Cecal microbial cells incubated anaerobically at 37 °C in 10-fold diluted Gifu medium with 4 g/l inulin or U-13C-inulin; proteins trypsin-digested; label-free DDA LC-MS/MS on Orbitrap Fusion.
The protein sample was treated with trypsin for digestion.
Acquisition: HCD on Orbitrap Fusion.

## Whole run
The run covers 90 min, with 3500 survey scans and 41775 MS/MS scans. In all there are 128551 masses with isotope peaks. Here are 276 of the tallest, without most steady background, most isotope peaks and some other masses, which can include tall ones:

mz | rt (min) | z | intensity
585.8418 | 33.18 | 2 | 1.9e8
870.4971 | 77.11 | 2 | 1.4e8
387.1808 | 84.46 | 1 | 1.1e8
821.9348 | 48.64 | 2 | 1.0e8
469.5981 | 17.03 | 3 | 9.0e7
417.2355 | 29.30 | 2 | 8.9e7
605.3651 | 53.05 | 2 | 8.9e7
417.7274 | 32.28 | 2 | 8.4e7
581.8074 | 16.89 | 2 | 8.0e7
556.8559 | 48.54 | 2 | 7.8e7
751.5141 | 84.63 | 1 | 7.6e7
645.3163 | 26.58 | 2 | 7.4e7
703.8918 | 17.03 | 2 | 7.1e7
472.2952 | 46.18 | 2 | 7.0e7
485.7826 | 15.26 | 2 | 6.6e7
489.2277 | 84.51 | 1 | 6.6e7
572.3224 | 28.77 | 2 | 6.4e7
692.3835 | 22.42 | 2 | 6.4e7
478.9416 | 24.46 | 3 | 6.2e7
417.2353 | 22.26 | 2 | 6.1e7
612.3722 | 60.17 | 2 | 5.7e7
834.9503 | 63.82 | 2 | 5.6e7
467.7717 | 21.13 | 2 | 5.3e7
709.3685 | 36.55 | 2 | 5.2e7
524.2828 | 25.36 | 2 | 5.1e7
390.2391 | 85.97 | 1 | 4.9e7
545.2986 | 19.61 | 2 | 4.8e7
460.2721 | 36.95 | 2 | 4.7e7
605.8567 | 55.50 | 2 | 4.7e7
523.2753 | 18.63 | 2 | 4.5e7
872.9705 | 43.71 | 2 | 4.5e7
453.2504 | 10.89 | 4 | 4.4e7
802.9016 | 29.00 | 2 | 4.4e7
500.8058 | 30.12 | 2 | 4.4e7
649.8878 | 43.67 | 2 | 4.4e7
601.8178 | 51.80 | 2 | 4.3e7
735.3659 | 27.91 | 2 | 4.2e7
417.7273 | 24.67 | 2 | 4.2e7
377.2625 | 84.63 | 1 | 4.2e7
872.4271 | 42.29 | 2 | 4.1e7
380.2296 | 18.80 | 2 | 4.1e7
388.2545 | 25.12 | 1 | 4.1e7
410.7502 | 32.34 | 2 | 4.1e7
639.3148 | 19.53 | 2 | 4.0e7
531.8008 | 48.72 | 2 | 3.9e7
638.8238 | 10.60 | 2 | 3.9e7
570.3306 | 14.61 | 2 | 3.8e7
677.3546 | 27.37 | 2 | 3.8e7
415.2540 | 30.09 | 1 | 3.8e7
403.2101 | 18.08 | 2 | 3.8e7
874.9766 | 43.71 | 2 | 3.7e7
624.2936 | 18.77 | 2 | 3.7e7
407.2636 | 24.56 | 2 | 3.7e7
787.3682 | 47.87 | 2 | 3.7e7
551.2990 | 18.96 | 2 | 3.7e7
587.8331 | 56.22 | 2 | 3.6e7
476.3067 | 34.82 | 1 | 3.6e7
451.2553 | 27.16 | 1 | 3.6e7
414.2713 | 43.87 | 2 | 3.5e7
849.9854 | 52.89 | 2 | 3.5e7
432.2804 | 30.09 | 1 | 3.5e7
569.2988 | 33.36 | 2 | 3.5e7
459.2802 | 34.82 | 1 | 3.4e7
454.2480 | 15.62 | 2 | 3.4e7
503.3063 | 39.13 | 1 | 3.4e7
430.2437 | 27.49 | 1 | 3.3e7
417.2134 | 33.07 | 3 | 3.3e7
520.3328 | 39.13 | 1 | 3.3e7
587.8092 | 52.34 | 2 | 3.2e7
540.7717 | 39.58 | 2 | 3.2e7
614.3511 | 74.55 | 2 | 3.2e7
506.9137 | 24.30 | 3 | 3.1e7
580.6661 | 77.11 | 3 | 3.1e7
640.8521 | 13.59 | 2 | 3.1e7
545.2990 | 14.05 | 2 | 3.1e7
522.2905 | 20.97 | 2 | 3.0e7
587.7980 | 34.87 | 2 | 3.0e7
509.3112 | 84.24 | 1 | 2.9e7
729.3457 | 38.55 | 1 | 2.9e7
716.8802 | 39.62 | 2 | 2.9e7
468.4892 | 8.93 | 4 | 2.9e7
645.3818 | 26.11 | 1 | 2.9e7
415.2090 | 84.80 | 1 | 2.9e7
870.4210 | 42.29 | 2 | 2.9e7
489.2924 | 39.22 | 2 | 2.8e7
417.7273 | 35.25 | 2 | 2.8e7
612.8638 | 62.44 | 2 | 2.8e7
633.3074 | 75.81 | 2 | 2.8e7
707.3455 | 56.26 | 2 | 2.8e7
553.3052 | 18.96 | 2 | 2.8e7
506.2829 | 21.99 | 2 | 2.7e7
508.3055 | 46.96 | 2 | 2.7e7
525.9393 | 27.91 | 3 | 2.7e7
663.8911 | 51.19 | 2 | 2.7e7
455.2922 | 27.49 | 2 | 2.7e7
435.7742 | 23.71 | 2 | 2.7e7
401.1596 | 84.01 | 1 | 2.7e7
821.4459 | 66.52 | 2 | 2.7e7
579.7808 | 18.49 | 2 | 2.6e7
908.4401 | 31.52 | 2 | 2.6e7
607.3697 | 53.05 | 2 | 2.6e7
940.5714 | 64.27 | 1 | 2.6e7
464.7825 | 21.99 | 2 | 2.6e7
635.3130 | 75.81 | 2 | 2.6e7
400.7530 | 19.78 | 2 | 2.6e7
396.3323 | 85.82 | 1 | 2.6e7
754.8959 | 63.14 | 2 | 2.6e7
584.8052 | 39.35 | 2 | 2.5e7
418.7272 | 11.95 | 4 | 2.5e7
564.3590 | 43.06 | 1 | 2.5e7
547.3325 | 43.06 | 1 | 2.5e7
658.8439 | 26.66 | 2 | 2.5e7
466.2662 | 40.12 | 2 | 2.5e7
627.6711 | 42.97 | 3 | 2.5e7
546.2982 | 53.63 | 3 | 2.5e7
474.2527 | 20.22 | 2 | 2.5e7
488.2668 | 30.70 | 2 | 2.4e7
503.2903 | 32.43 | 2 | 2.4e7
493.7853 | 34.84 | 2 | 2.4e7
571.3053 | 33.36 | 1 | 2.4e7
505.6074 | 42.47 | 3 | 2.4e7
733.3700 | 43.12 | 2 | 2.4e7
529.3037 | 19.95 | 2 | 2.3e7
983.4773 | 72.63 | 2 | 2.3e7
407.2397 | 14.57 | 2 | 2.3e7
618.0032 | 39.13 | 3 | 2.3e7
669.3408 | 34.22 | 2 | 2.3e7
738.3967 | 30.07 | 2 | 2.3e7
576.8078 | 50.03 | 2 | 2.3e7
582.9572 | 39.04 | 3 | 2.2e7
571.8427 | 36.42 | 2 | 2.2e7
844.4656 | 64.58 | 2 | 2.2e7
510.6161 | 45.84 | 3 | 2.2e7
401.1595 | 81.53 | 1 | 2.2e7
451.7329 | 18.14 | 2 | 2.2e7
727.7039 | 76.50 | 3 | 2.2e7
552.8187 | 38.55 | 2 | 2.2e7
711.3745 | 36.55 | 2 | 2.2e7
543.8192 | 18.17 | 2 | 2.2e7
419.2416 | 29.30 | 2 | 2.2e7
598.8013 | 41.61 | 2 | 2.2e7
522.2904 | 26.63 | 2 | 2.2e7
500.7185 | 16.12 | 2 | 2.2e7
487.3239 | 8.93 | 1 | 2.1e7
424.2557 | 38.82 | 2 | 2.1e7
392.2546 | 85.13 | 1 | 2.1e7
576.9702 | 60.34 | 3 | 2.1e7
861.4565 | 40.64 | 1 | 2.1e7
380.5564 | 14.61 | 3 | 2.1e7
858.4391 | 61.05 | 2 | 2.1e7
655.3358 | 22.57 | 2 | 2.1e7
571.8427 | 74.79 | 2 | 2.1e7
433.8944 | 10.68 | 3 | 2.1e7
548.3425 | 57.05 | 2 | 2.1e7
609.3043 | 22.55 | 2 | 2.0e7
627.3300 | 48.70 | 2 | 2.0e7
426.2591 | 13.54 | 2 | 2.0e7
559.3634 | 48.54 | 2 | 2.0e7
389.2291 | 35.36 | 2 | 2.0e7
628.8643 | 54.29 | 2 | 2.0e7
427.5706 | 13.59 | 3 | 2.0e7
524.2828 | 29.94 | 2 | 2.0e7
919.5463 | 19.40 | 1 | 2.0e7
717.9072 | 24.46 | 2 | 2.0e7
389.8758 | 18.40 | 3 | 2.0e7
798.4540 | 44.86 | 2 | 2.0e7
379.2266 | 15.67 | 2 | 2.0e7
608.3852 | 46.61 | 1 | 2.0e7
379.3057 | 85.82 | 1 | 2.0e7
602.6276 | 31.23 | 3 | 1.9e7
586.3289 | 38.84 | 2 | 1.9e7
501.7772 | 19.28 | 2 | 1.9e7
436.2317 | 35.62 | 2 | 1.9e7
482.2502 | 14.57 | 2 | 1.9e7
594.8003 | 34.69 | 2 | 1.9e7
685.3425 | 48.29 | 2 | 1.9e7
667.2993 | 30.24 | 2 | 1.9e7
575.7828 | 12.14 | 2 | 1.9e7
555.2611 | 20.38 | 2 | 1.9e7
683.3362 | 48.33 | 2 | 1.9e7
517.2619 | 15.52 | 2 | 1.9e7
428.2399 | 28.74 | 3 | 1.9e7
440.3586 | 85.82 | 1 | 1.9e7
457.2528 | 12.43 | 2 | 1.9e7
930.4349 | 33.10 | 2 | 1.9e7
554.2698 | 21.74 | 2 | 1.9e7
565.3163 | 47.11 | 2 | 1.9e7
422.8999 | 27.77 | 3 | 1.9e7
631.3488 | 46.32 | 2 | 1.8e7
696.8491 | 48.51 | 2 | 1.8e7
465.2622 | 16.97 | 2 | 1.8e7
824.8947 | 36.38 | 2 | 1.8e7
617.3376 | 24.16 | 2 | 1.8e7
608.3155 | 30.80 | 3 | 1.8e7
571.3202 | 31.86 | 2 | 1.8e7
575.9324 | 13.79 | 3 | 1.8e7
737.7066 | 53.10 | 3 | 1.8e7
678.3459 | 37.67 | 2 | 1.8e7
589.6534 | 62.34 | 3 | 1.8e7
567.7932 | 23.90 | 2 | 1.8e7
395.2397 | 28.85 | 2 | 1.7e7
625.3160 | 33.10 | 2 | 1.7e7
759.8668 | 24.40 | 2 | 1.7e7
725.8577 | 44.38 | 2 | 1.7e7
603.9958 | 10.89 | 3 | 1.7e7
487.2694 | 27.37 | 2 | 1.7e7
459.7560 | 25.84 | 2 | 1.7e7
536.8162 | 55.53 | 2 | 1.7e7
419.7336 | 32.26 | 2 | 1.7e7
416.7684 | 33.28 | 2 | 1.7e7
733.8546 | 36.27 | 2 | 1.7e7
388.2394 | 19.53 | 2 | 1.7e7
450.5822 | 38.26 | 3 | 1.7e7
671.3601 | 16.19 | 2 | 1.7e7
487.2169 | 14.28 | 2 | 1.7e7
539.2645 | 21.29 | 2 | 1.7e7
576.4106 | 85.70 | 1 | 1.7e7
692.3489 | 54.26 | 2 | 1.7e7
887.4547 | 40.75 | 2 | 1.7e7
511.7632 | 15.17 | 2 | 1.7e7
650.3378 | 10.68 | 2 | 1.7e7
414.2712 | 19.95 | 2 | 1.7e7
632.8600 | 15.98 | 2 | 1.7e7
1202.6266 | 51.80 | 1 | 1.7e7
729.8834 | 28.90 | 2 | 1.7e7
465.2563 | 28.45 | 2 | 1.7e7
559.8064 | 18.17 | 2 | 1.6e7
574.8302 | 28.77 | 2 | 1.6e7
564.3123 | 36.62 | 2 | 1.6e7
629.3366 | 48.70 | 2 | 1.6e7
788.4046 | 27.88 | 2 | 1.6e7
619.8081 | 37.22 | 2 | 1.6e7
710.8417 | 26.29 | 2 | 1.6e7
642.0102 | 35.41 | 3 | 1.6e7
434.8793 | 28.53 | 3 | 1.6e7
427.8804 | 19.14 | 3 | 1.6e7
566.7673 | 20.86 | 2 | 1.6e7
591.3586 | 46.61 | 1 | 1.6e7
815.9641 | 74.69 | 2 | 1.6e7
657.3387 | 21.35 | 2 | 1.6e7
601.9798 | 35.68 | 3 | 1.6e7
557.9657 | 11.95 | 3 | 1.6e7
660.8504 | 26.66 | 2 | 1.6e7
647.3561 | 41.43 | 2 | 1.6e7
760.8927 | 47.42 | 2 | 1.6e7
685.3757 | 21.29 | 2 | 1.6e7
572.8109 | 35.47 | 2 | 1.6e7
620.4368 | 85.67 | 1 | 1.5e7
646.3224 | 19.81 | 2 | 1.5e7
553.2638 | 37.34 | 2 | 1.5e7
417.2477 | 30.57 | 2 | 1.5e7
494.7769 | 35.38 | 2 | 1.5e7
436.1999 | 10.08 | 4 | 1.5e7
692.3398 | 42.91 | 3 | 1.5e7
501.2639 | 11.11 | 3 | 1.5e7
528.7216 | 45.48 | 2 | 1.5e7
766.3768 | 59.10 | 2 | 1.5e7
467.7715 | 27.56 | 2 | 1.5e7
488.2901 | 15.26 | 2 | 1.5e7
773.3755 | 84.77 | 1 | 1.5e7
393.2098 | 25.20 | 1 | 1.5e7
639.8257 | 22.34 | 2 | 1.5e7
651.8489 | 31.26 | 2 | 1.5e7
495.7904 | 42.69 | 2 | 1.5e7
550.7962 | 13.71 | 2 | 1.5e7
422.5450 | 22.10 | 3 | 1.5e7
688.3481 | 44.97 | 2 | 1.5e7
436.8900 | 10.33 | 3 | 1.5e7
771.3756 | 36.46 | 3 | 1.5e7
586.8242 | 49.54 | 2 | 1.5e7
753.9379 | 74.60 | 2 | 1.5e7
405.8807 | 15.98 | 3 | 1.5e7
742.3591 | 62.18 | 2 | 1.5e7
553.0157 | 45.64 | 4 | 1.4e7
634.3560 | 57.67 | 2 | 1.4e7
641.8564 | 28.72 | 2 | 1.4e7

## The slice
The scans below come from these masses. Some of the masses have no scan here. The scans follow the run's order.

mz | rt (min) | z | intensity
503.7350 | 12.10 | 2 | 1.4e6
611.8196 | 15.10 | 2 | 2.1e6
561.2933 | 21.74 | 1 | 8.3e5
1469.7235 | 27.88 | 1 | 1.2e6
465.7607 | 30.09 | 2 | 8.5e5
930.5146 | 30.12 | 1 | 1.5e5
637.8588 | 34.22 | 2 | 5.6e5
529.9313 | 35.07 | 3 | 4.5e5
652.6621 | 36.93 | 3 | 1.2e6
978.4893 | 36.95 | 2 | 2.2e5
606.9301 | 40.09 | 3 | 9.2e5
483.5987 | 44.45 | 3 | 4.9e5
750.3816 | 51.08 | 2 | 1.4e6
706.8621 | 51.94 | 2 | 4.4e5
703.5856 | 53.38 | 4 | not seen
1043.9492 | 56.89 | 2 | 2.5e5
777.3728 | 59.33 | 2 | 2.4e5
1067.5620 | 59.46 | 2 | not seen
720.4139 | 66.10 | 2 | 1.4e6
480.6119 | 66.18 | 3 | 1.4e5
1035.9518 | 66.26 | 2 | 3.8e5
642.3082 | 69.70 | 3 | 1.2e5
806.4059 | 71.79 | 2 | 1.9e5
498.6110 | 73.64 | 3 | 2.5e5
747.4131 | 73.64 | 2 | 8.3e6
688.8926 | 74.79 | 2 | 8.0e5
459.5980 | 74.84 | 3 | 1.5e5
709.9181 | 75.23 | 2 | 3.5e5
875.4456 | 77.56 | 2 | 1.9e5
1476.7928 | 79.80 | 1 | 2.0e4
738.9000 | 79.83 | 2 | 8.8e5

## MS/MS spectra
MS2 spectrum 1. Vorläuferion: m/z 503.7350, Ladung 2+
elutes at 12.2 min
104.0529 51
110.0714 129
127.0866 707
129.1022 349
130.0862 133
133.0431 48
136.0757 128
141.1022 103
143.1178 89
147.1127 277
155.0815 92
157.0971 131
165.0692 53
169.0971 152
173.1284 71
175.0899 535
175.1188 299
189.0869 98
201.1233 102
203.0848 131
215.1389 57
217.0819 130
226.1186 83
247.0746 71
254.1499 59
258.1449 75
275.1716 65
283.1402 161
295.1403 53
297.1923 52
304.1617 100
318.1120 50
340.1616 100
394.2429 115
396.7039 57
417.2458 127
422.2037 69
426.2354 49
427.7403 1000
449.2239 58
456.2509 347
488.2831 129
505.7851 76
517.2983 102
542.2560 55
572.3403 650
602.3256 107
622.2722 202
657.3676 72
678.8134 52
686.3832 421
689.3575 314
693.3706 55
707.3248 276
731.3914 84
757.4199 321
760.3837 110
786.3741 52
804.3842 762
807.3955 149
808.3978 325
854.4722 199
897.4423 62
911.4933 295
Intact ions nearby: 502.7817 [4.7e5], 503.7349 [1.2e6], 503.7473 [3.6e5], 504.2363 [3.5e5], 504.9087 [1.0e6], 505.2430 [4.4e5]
Leading candidate: AMDSNAIER
Estimated confidence: 99%
Peaks accounted for: imm(M) 104.05; a2 175.09; y1 175.12; b2 203.08; y2 304.16; b3 318.11; y3 417.25; y4 488.28; y5 602.33; y6 689.36; y7-H2O 786.37; y7 804.38

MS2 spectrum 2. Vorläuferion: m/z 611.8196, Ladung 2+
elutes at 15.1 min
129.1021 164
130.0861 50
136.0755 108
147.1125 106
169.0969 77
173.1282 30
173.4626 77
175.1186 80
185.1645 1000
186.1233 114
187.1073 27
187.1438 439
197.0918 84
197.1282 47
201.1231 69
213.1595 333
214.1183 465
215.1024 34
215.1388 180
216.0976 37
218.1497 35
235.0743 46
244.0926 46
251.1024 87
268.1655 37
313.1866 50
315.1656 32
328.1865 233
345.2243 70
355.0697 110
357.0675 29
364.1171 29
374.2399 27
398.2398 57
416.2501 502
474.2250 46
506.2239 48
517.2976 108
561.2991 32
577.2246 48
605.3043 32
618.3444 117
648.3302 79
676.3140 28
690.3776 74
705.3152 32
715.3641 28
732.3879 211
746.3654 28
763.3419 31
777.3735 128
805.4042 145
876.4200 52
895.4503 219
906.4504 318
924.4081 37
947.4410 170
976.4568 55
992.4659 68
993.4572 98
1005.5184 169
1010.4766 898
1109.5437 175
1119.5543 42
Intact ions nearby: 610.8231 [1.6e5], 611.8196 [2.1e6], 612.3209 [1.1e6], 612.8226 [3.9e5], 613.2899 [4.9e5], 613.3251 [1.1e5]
Leading candidate: IVDYNTTPTAK
Estimated confidence: 99%
Peaks accounted for: y1-H2O 129.10; y1-NH3 130.09; imm(Y) 136.08; y1 147.11; a2 185.16; internal VD-CO 187.11; y2-NH3 201.12; b2 213.16; internal VD 215.10; internal NT 216.10; y2 218.15; b3 328.19; y4-H2O 398.24; y4 416.25; y5 517.30; y6 618.34; y7-NH3 715.36; y7 732.39; y8 895.45; y9-H2O 992.47; y9-NH3 993.46; y9 1010.48; y10 1109.54

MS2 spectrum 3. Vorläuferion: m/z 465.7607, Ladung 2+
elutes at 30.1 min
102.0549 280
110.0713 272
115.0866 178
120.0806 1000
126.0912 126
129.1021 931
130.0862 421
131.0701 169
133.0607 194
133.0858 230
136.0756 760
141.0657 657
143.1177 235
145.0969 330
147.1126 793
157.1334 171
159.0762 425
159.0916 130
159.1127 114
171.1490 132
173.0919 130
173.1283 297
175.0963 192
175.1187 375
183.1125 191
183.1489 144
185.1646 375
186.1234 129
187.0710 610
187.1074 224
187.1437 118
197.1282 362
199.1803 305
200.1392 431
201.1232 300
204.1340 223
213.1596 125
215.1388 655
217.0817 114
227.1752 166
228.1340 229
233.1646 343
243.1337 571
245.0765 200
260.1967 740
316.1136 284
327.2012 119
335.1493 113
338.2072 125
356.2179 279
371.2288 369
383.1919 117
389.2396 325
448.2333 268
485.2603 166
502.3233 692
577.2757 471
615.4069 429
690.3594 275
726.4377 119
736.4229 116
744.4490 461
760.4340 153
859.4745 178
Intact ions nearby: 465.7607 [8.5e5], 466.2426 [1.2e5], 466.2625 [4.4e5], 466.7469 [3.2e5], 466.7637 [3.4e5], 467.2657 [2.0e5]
Leading candidate: ADEIIEIK
Estimated confidence: 99%
Peaks accounted for: imm(E) 102.05; y1-H2O 129.10; y1-NH3 130.09; y1 147.11; a2 159.08; b2 187.07; y2 260.20; b3 316.11; internal EII-H2O 338.21; internal EII 356.22; y3-H2O 371.23; y3 389.24; internal EIIE 485.26; y4 502.32; y5 615.41; y6-H2O 726.44; y6 744.45; y7 859.47

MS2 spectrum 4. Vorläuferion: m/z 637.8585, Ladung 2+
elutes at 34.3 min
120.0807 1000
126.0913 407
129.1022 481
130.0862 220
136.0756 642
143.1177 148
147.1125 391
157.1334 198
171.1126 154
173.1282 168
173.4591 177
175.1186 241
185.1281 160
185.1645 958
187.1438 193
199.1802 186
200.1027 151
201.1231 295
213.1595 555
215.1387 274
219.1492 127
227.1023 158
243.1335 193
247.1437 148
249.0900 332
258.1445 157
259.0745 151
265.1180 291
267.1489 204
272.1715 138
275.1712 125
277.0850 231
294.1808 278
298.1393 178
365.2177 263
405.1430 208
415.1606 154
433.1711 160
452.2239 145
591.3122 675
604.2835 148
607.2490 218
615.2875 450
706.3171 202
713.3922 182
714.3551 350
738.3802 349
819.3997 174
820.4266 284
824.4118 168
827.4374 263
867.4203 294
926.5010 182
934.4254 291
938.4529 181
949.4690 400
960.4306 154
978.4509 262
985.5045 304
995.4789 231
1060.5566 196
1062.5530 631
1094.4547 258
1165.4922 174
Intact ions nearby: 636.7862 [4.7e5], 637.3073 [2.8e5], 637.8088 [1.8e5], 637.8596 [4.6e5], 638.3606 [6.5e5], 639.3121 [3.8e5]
Leading candidate: VIIENANFVQK
Estimated confidence: 99%
Peaks accounted for: imm(F) 120.08; y1-H2O 129.10; y1-NH3 130.09; y1 147.11; a2 185.16; b2 213.16; y2-NH3 258.14; y2 275.17; y7 820.43; y8 949.47; y9 1062.55
Another precursor seems to contribute: M[Oxidation]EQEFPEAFK [z=2] - b2 277.09; y2 294.18; y3 365.22; b3 405.14; y5 591.31; y6 738.38; y7 867.42; y8 995.48

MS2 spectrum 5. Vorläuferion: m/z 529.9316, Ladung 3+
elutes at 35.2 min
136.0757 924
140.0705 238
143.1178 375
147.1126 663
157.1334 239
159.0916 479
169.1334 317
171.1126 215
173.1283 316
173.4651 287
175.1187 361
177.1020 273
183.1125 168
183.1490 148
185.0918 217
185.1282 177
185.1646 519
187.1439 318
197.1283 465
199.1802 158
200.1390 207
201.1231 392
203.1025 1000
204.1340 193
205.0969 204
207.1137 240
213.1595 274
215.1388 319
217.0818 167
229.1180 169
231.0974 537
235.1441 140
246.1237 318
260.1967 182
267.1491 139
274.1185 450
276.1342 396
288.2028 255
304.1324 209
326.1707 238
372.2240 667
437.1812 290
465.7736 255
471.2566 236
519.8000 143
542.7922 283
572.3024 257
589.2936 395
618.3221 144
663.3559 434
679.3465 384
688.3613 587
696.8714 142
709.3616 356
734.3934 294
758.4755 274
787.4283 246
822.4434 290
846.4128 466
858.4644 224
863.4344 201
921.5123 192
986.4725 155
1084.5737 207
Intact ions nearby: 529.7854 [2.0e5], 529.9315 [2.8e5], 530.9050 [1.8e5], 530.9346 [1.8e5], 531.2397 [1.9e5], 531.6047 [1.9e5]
Leading candidate: TESWYVLHAEPGAK
Estimated confidence: 99%
Peaks accounted for: imm(Y) 136.08; y1 147.11; imm(W) 159.09; y2-H2O 200.14; y2-NH3 201.12; a2 203.10; b2 231.10; y4 372.22; internal SWY 437.18; y10++ 542.79; y6 572.30; y12++ 679.35; y7 709.36; y8 822.44; y9 921.51; y10 1084.57

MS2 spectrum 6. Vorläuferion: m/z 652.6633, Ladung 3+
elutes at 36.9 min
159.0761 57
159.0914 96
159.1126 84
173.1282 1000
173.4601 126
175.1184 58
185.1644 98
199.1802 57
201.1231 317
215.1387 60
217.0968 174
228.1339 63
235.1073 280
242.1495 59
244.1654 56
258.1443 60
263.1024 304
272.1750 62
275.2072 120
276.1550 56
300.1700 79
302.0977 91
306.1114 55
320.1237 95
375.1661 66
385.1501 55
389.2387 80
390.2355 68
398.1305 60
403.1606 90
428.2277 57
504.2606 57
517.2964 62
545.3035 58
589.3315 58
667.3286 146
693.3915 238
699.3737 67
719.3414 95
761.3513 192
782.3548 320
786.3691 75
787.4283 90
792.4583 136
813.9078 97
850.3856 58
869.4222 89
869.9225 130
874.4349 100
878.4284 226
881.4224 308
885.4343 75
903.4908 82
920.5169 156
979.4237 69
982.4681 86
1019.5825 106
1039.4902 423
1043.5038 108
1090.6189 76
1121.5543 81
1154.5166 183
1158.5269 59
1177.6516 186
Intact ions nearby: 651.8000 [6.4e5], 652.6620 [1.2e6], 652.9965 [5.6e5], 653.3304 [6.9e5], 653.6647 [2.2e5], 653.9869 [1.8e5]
Leading candidate: TVENDGYSAVQVGFVDKK
Estimated confidence: 99%
Peaks accounted for: a2 173.13; b2 201.12; internal SAV 258.14; y2 275.21; y3 390.24; y11++ 589.33; y6 693.39; y13++ 699.37; y7 792.46; y15++ 813.91; y16-H2O++ 869.42; y16-NH3++ 869.92; y16++ 878.43; y8-NH3 903.49; y8 920.52; y9 1019.58; y10 1090.62; y11 1177.65
Another precursor seems to contribute: FDGTVDYDLEK [z=2] - b2 263.10; y2 276.16; b3 320.12; y3 389.24; y5 667.33; y6 782.35; y7 881.42; y8 982.47; y9 1039.49; y10 1154.52

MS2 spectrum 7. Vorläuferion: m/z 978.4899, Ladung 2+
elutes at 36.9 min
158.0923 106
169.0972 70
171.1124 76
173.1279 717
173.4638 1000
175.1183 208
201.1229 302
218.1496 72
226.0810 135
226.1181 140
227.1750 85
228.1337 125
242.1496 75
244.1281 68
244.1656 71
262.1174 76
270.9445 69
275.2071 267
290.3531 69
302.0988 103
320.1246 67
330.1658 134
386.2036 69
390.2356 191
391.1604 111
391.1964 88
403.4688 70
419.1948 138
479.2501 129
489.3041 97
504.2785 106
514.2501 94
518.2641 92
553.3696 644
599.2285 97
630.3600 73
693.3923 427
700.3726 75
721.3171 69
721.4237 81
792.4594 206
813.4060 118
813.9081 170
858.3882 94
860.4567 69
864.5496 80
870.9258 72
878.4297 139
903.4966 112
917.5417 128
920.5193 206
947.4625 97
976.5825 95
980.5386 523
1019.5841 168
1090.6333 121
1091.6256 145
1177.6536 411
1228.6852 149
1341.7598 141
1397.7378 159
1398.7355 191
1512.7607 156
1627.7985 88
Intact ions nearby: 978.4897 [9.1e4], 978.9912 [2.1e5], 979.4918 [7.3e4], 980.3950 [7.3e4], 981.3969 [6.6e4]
Same neutral mass as scan 6, in a different charge state and at about the same time. Recurring here: that scan's y6, y7, y8, y9, y10, y11, y15++ and y16++.
Leading candidate: TVENDGYSAVQVGFVDKK
Estimated confidence: 99%
Peaks accounted for: a2 173.13; b2 201.12; y2 275.21; b3 330.17; internal SAVQ 386.20; y3 390.24; internal GFVD 419.19; y4 489.30; b6-NH3 599.23; y6 693.39; y7 792.46; y15++ 813.91; y16++ 878.43; y8-NH3 903.50; y8 920.52; y9 1019.58; y10 1090.63; y11 1177.65; y13 1397.74; y13 iso1 1398.74; y14 1512.76

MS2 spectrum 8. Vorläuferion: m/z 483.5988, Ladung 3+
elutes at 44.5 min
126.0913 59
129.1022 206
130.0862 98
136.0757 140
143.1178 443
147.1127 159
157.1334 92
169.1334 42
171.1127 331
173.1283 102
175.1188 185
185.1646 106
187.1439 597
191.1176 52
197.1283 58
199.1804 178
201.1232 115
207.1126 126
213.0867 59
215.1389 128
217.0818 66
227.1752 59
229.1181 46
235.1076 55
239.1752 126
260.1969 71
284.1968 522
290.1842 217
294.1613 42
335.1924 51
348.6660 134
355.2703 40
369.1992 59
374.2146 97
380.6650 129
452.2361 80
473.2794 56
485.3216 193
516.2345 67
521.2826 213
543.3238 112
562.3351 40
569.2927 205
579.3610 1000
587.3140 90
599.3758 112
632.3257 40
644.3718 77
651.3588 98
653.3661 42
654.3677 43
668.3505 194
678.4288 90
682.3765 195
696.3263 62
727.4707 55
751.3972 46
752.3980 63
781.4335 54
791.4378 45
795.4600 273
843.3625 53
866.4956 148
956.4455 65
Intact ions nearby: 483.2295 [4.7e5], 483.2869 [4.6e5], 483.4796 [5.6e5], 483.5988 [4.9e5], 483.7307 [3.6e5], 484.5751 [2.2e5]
Leading candidate: FSEMNLKPEILK
Estimated confidence: 99%
Peaks accounted for: y1-H2O 129.10; y1-NH3 130.09; y1 147.11; y3++ 187.14; a2 207.11; b2 235.11; y2 260.20; y3-H2O 355.27; y9++ 543.32; y5 599.38; y11++ 651.36; y6 727.47

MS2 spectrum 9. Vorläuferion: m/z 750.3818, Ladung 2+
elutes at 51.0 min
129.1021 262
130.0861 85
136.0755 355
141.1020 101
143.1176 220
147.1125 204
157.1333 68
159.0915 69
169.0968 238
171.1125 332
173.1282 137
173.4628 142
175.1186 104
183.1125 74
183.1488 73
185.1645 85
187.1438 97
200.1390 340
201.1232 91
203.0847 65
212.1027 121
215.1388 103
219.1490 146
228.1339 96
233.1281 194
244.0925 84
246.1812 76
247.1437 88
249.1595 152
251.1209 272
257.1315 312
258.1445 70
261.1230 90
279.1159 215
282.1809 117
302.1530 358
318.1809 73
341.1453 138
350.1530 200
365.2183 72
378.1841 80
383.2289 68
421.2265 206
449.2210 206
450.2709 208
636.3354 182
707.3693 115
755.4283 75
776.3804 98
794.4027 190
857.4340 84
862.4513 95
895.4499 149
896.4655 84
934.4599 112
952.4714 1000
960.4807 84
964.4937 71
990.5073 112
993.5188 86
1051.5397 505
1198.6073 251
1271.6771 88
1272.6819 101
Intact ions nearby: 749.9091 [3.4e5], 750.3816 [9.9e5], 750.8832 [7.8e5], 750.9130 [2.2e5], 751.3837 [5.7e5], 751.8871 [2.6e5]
Leading candidate: VAMFVGTSAGEGFVK
Estimated confidence: 99%
Peaks accounted for: y1-H2O 129.10; y1-NH3 130.09; a2 143.12; y1 147.11; b2 171.11; internal AM 203.08; internal FV-CO 219.15; internal GEG 244.09; y2 246.18; internal FV 247.14; internal MF-CO 251.12; internal VGT 258.14; internal MF 279.12; b3 302.15; internal AMF 350.15; internal MFV 378.18; a4 421.23; b4 449.22; y4 450.27; y6 636.34; y7 707.37; y8 794.40; y9 895.45; y10-H2O 934.46; y10 952.47; y11 1051.54; y12 1198.61

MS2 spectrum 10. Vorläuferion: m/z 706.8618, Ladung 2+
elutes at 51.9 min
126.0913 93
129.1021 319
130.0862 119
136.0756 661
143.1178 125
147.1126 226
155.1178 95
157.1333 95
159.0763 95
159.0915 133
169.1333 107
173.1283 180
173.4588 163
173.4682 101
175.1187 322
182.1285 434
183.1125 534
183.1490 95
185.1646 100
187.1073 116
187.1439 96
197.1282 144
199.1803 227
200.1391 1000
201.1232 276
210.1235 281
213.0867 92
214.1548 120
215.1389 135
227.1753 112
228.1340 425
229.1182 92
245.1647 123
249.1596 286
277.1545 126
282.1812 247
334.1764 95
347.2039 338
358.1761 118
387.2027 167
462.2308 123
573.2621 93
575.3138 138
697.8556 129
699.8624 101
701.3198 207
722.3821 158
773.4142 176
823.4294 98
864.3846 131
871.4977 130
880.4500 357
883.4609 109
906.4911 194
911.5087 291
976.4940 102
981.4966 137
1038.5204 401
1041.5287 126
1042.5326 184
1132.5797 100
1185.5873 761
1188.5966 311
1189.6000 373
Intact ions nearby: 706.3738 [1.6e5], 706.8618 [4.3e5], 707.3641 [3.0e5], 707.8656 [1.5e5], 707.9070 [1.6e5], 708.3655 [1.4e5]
Leading candidate: QVFGTGTFLDTAR
Estimated confidence: 99%
Peaks accounted for: y1 175.12; a2 200.14; b2-H2O 210.12; b2 228.13; y3 347.20; b3-NH3 358.18; y4 462.23; b6-NH3 573.26; y5 575.31; prec-H2O++ 697.86; y6 722.38; y7 823.43; y8 880.45; y9 981.50; y10 1038.52; y11 1185.59

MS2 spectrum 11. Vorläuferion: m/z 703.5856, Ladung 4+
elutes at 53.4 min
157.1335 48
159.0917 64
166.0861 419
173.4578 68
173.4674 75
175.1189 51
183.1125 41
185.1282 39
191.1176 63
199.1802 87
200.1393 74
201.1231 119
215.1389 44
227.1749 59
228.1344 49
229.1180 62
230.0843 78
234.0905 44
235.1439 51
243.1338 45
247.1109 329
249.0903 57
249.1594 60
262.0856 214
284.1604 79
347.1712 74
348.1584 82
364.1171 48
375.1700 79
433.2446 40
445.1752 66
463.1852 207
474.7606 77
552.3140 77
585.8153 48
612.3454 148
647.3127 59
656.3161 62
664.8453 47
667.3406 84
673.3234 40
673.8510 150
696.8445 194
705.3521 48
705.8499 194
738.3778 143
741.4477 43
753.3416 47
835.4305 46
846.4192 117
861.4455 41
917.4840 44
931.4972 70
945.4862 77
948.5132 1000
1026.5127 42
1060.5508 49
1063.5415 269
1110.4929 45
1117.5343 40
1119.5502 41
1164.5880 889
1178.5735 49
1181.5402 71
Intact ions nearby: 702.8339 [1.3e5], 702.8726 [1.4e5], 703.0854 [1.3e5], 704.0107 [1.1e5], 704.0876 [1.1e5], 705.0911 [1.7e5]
Leading candidate: TC[Carbamidomethyl]LAEGEGC[Carbamidomethyl]LSVDKDIEGYVPRPDK selected as M+3
Estimated confidence: 75%
Not ruled out: another sequence or form (confidence 25%)
Peaks accounted for: a2 234.09; b2 262.09; a3 347.17; b3 375.17; y5 612.35; y8 931.50; y9 1060.55; y20++ 1117.53

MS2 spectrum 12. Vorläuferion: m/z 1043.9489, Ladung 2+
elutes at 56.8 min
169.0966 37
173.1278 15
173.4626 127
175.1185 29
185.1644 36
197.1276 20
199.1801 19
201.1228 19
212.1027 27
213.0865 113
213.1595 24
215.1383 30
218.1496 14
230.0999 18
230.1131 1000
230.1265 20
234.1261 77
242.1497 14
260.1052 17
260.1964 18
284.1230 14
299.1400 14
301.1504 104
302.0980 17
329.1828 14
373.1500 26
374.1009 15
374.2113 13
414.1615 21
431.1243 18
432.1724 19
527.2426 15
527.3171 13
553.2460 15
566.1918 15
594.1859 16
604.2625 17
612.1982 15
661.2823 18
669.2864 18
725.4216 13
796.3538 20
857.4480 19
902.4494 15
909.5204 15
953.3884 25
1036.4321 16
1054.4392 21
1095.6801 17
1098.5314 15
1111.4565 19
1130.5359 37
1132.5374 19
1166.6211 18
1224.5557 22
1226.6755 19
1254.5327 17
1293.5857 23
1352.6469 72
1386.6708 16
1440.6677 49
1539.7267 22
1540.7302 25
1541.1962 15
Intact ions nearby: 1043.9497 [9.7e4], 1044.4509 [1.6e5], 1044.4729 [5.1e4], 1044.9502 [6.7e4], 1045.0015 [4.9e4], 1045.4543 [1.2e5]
Leading candidate: VLEDM[Oxidation]GYETGLGDEGGFAPN
Estimated confidence: 90%
Peaks accounted for: internal AP 169.10; a2 185.16; y2-H2O 212.10; y2-NH3 213.09; b2 213.16; y2 230.11; y3-NH3 284.12; y3 301.15; internal GDE 302.10; internal TGLG 329.18; b5 604.26; b6 661.28; b8 953.39; b9-H2O 1036.43; b9 1054.44; b10 1111.46; b11 1224.56

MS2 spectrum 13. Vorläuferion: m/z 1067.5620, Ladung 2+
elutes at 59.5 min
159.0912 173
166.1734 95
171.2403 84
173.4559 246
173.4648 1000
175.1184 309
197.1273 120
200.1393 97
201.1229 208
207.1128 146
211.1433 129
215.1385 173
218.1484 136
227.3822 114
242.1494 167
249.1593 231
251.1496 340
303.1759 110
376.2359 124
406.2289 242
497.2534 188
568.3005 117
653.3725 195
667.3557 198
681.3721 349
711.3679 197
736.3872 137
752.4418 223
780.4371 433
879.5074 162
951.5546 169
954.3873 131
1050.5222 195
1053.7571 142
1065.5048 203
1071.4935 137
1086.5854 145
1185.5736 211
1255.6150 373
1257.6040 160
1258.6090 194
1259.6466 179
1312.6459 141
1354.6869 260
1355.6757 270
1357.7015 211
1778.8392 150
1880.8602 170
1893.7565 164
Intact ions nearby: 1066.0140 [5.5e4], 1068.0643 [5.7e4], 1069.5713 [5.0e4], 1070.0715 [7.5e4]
Leading candidate: LGLPYHVVALSTGDASFTSAK
Estimated confidence: 90%
Peaks accounted for: y2-H2O 200.14; y2-NH3 201.12; y2 218.15; y4 406.23; internal PYHV 497.25; a6 653.37; internal PYHVVA 667.36; b6 681.37; y7 711.37; a7 752.44; b7 780.44; b8 879.51; y11 1071.49; y13 1255.62; y14 1354.69

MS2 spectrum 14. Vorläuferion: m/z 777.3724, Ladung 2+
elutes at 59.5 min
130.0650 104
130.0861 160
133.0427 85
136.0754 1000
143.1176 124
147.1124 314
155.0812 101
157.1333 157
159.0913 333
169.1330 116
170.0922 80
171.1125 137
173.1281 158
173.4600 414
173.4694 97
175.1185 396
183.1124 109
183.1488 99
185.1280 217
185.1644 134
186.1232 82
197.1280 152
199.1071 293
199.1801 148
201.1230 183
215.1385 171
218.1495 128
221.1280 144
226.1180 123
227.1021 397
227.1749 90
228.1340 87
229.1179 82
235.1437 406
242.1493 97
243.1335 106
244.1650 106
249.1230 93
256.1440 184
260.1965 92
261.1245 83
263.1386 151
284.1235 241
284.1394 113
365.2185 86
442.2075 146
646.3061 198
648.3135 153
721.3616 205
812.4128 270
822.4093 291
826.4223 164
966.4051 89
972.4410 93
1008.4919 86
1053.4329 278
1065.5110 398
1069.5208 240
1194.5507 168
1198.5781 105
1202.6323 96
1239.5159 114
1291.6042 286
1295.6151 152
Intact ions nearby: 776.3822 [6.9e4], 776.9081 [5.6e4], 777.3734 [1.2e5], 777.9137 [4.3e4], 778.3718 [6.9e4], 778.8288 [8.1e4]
Leading candidate: VYPEGWTGLNFDR
Estimated confidence: 99%
Peaks accounted for: imm(Y) 136.08; imm(W) 159.09; y1 175.12; a2 235.14; b2 263.14; internal PEG 284.12; y11++ 646.31; y6 721.36; y7 822.41; y8 1008.49; y9 1065.51; y10 1194.55; y11 1291.60

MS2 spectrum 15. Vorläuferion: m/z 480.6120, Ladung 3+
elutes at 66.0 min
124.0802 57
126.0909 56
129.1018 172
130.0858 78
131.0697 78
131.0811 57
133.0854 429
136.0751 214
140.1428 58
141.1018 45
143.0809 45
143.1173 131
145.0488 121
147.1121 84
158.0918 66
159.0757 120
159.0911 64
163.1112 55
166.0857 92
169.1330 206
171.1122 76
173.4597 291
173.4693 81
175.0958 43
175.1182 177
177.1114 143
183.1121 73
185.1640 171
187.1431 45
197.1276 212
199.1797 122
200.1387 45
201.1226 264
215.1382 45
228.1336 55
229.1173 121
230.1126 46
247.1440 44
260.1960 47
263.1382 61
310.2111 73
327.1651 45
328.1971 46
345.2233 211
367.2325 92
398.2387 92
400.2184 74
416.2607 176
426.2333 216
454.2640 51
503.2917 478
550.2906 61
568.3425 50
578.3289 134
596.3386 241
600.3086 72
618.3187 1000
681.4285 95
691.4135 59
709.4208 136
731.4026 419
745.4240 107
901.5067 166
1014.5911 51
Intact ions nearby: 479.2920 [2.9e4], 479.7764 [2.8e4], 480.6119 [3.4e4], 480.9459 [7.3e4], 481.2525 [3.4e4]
Leading candidate: TGAPVIGLIDSAGLR
Estimated confidence: 99%
Peaks accounted for: a2 131.08; internal IG-CO 143.12; y1-NH3 158.09; b2 159.08; internal PV-CO 169.13; internal IG 171.11; y1 175.12; internal PV 197.13; internal ID-CO 201.12; internal ID 229.12; b3 230.11; internal PVI 310.21; b4 327.17; y3-NH3 328.20; y3 345.22; internal PVIG 367.23; a5 398.24; y4 416.26; b5 426.23; y5 503.29; a7 568.34; b7-H2O 578.33; b7 596.34; y6-H2O 600.31; y6 618.32; a8 681.43; b8-H2O 691.41; b8 709.42; y7 731.40; y9 901.51; y10 1014.59

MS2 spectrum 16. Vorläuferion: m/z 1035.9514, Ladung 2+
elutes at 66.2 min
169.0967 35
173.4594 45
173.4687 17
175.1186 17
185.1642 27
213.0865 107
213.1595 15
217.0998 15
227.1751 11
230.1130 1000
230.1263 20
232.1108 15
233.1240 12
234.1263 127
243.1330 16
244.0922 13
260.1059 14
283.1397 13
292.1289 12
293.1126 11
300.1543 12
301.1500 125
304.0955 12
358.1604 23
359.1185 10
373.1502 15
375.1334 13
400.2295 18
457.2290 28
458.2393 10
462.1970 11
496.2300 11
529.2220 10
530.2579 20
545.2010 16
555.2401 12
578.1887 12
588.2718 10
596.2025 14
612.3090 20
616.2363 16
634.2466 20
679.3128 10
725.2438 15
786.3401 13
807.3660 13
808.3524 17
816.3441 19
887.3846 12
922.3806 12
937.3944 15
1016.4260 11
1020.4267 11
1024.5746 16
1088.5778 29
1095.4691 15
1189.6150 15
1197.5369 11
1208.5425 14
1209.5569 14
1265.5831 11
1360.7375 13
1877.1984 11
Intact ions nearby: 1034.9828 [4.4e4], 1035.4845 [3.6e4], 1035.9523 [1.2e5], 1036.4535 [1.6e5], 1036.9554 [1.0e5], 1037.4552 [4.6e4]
Relative to scan 12, this peptide measures about 16.00 Da lighter. Shared peaks include that scan's b2, y2 and y3. Moved by the same mass: that scan's b5 to 588.27, b8 to 937.39, b10 to 1095.47, b11 to 1208.54.
Leading candidate: VLEDMGYETGLGDEGGFAPN
Estimated confidence: 99%
Peaks accounted for: internal AP 169.10; a2 185.16; y2-NH3 213.09; b2 213.16; y2 230.11; internal LE 243.13; internal EGG 244.09; y3-H2O 283.14; internal YE 293.11; y3 301.15; internal DMG 304.10; internal LED 358.16; internal GDEG 359.12; b4 457.23; b5 588.27; b7 808.35; b8 937.39; y11-NH3 1016.43; b9-H2O 1020.43; b10 1095.47; b11 1208.54

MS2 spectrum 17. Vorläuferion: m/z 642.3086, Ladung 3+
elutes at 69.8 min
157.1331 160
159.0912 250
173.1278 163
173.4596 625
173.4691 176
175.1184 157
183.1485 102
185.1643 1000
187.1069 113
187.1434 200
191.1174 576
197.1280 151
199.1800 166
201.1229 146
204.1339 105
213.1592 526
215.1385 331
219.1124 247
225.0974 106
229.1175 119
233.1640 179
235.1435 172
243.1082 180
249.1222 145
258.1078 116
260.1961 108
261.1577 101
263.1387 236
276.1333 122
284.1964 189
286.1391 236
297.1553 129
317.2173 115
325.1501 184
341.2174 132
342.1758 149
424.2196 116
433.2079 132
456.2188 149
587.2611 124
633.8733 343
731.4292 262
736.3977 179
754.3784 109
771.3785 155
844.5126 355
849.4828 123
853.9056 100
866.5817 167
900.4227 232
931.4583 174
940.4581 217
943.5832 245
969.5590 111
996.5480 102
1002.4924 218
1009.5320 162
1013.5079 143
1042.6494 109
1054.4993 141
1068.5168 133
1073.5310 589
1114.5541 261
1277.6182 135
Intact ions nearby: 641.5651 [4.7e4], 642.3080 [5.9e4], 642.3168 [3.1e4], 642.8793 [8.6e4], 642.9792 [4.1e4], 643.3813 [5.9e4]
Leading candidate: FAGAEATYTIEALMHDGK
Estimated confidence: 99%
Peaks accounted for: y2-NH3 187.11; a2 191.12; y2 204.13; b2 219.11; b3 276.13; y4 456.22; y5 587.26; y7 771.38; y16++ 853.91; y8 900.42; y9 1013.51; y10 1114.55; y11 1277.62
Another precursor seems to contribute: QNVVLATIEGLK [z=2] - b2 243.11; y2 260.20; y3 317.22; b3 342.18; y7 731.43; y8 844.51; y9 943.58; y10 1042.65

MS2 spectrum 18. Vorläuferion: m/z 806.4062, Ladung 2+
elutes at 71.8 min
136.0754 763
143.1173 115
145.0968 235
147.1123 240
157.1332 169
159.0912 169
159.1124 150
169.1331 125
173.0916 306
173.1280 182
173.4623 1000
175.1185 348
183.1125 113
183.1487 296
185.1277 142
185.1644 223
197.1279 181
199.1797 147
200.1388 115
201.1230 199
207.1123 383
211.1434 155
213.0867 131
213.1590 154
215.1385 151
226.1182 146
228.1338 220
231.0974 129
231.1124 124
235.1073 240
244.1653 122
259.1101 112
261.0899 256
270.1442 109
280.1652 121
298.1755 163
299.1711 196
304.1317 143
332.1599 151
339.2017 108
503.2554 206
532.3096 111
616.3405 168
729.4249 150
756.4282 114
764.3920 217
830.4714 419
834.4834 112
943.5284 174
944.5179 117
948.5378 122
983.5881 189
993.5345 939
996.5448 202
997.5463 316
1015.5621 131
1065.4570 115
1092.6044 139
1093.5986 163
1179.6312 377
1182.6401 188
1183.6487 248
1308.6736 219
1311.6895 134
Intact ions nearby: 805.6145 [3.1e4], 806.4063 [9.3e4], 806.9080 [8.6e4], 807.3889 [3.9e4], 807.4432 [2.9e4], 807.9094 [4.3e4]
Leading candidate: TAMESVYTLLNVDR
Estimated confidence: 99%
Peaks accounted for: imm(Y) 136.08; a2 145.10; b2 173.09; y1 175.12; b3 304.13; y4 503.26; y5 616.34; y6 729.42; y7 830.47; y8 993.53; y9 1092.60; y9 iso1 1093.60; y10 1179.63; y11 1308.67

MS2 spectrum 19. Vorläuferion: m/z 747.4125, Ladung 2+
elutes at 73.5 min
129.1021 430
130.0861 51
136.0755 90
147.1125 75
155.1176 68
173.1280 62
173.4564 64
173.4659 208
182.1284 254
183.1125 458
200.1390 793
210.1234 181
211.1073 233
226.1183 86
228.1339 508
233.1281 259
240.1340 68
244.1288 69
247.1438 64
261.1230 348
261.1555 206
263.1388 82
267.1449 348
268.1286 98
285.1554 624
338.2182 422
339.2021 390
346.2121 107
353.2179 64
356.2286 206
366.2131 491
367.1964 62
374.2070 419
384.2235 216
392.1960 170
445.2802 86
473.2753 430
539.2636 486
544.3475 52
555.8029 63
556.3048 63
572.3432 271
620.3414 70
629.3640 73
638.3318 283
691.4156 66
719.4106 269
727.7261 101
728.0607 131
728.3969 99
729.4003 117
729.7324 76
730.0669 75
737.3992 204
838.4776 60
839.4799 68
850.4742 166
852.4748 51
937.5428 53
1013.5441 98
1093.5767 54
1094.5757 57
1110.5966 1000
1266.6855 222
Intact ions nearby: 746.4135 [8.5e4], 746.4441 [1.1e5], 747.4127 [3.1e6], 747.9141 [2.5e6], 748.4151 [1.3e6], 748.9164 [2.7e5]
Leading candidate: QVGVPYIVVFMNK
Estimated confidence: 99%
Peaks accounted for: y1-H2O 129.10; y1-NH3 130.09; imm(Y) 136.08; y1 147.11; a2 200.14; b2-H2O 210.12; b2-NH3 211.11; b2 228.13; internal PY-CO 233.13; y2-NH3 244.13; internal VF 247.14; internal PY 261.12; y2 261.16; b3-H2O 267.14; b3-NH3 268.13; b3 285.16; internal VVF 346.21; internal VGVP 353.22; a4 356.23; b4-H2O 366.21; b4-NH3 367.20; internal PYI 374.21; b4 384.22; y3 392.20; internal VPYI 473.28; y4 539.26; y9++ 555.80; y9++ iso1 556.30; internal PYIVV 572.34; y5 638.33; internal PYIVVF 719.41; y6 737.40; b8-H2O 838.48; b9-H2O 937.54; y8 1013.54; y9-NH3 1093.58; y9-NH3 iso1 1094.58; y9 1110.60; y11 1266.69

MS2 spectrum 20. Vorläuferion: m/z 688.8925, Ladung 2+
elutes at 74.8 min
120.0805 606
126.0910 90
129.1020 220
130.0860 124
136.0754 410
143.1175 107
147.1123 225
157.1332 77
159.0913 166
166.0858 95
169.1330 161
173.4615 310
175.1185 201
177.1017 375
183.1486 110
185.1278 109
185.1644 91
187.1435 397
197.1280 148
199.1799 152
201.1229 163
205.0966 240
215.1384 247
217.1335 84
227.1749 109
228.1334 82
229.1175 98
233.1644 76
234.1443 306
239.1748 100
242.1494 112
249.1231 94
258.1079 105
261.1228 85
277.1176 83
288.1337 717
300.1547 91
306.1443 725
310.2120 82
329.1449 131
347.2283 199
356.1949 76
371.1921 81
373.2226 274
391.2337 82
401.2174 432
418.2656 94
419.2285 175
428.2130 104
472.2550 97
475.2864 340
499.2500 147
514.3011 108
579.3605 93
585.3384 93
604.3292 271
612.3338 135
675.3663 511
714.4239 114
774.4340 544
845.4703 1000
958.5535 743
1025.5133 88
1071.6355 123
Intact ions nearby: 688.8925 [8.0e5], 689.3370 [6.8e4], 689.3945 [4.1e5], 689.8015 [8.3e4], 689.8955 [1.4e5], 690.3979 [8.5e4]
Leading candidate: GFTILAVAEGAISK
Estimated confidence: 99%
Peaks accounted for: imm(F) 120.08; y1-H2O 129.10; y1-NH3 130.09; y1 147.11; internal LA-CO 157.13; a2 177.10; internal LA 185.13; internal TI-CO 187.14; internal TI-H2O 197.13; internal IL-CO 199.18; internal IS 201.12; b2 205.10; internal TI 215.14; internal IL 227.17; y2 234.14; internal AVA 242.15; internal FT 249.12; internal AEG 258.11; b3-H2O 288.13; internal VAE 300.15; b3 306.14; internal AEGA 329.14; y3 347.23; internal AVAE 371.19; a4 391.23; b4-H2O 401.22; y4 418.27; b4 419.23; y5 475.29; b5-H2O 514.30; b6-H2O 585.34; y6 604.33; y7 675.37; y8 774.43; y9 845.47; y10 958.55; y11 1071.64

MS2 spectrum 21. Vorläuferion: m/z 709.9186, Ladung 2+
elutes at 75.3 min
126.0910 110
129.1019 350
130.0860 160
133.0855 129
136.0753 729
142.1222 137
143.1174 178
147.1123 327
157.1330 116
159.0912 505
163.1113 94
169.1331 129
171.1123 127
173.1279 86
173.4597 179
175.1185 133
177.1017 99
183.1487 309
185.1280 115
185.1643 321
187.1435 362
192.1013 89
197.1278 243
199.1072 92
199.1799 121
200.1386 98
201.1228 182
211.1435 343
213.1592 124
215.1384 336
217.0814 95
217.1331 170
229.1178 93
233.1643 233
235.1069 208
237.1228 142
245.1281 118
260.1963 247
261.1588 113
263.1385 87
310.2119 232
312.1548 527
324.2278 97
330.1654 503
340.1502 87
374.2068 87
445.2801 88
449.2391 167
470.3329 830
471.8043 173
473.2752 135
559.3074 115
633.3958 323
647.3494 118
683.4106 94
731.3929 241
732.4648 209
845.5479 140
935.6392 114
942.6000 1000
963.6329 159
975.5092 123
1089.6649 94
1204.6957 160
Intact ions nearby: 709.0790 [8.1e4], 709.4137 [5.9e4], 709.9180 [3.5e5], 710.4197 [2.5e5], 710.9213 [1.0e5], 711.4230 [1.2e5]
Leading candidate: LTDFPLVYPILK
Estimated confidence: 99%
Peaks accounted for: y1-H2O 129.10; y1-NH3 130.09; imm(Y) 136.08; y1 147.11; internal PL-CO 183.15; internal LV-CO 185.16; a2 187.14; b2-H2O 197.13; internal PL 211.14; internal LV 213.16; b2 215.14; internal TD 217.08; internal FP-CO 217.13; internal FP 245.13; y2 260.20; internal VY 263.14; internal PLV 310.21; b3-H2O 312.15; internal PIL 324.23; b3 330.17; internal YPI 374.21; y4 470.33; y8++ 471.80; internal PLVY 473.28; y5 633.40; internal PLVYPI 683.41; y6 732.46; y7 845.55; y8 942.60; y9 1089.66; y10 1204.70

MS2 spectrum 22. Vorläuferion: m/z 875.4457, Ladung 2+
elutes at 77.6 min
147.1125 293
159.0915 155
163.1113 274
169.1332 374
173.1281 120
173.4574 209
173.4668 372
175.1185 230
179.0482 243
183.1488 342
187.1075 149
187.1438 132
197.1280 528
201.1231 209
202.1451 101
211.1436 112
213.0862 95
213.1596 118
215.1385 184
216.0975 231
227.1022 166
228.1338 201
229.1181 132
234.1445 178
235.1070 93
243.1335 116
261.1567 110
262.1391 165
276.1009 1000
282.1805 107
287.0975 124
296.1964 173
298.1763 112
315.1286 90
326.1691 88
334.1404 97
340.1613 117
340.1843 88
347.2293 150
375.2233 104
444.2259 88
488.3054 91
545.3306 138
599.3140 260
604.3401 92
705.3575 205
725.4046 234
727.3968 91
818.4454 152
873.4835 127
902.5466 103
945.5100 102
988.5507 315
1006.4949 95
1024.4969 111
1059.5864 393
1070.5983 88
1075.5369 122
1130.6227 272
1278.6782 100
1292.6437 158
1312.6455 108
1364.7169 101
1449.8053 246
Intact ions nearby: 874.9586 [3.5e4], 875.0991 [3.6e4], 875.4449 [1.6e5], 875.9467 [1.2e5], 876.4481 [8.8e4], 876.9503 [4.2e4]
Leading candidate: no peptide assigned

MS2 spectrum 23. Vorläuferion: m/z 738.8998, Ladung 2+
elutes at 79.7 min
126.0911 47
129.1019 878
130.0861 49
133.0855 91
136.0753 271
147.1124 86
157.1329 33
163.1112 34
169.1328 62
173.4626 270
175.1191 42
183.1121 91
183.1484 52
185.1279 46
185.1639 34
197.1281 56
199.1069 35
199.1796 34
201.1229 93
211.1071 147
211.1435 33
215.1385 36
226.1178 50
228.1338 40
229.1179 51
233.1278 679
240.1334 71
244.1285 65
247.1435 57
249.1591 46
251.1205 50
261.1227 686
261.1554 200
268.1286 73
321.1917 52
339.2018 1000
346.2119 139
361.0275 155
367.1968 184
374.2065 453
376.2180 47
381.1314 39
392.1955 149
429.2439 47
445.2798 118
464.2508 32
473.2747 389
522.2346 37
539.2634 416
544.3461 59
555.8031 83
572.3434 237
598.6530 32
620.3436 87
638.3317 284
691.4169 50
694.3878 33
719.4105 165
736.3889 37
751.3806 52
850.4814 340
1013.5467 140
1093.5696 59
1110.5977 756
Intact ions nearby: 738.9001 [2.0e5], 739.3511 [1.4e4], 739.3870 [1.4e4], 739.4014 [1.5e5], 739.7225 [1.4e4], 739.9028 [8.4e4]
Against scan 19, the neutral mass is about 17.03 Da lighter. The peaks in common include scan 19's y1, y2, y3, y4, y5, y8, y9 and y9++. Shifted by that mass: scan 19's b2 to 211.11, b3 to 268.13, b4 to 367.20.
Leading candidate: [Gln->pyro-Glu]-QVGVPYIVVFMNK
Estimated confidence: 99%
Peaks accounted for: y1-H2O 129.10; y1-NH3 130.09; imm(Y) 136.08; y1 147.11; a2 183.11; b2 211.11; a3 240.13; y2-NH3 244.13; y2 261.16; b3 268.13; a4 339.20; internal VVF 346.21; b4 367.20; internal PYI 374.21; y3 392.20; b5 464.25; internal VPYI 473.27; y4-NH3 522.23; y4 539.26; y9++ 555.80; internal PYIVV 572.34; y5 638.33; internal PYIVVF 719.41; y7 850.48; y8 1013.55; y9-NH3 1093.57; y9 1110.60

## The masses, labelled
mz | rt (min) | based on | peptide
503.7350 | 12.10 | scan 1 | AMDSNAIER
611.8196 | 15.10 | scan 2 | IVDYNTTPTAK
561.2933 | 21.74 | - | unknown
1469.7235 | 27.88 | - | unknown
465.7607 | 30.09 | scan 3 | ADEIIEIK
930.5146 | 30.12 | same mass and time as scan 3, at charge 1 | ADEIIEIK
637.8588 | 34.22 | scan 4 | VIIENANFVQK
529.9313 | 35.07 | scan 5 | TESWYVLHAEPGAK
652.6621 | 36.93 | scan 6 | TVENDGYSAVQVGFVDKK
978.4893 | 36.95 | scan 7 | TVENDGYSAVQVGFVDKK
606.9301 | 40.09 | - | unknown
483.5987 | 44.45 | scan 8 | FSEMNLKPEILK
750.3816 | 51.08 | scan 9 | VAMFVGTSAGEGFVK
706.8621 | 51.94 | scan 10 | QVFGTGTFLDTAR
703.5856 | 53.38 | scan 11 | TC[Carbamidomethyl]LAEGEGC[Carbamidomethyl]LSVDKDIEGYVPRPDK selected as M+3 (uncertain)
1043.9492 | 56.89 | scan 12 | VLEDM[Oxidation]GYETGLGDEGGFAPN
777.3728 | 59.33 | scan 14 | VYPEGWTGLNFDR
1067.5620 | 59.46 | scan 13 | LGLPYHVVALSTGDASFTSAK
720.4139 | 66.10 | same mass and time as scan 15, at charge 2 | TGAPVIGLIDSAGLR
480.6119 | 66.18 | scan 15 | TGAPVIGLIDSAGLR
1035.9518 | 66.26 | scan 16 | VLEDMGYETGLGDEGGFAPN
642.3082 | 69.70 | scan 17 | FAGAEATYTIEALMHDGK
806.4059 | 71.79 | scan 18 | TAMESVYTLLNVDR
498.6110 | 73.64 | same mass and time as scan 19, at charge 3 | QVGVPYIVVFMNK
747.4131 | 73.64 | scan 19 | QVGVPYIVVFMNK
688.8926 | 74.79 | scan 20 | GFTILAVAEGAISK
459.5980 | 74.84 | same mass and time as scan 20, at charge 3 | GFTILAVAEGAISK
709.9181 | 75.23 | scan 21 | LTDFPLVYPILK
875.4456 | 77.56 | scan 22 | unknown
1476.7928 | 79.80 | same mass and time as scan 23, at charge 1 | [Gln->pyro-Glu]-QVGVPYIVVFMNK
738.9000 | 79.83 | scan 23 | [Gln->pyro-Glu]-QVGVPYIVVFMNK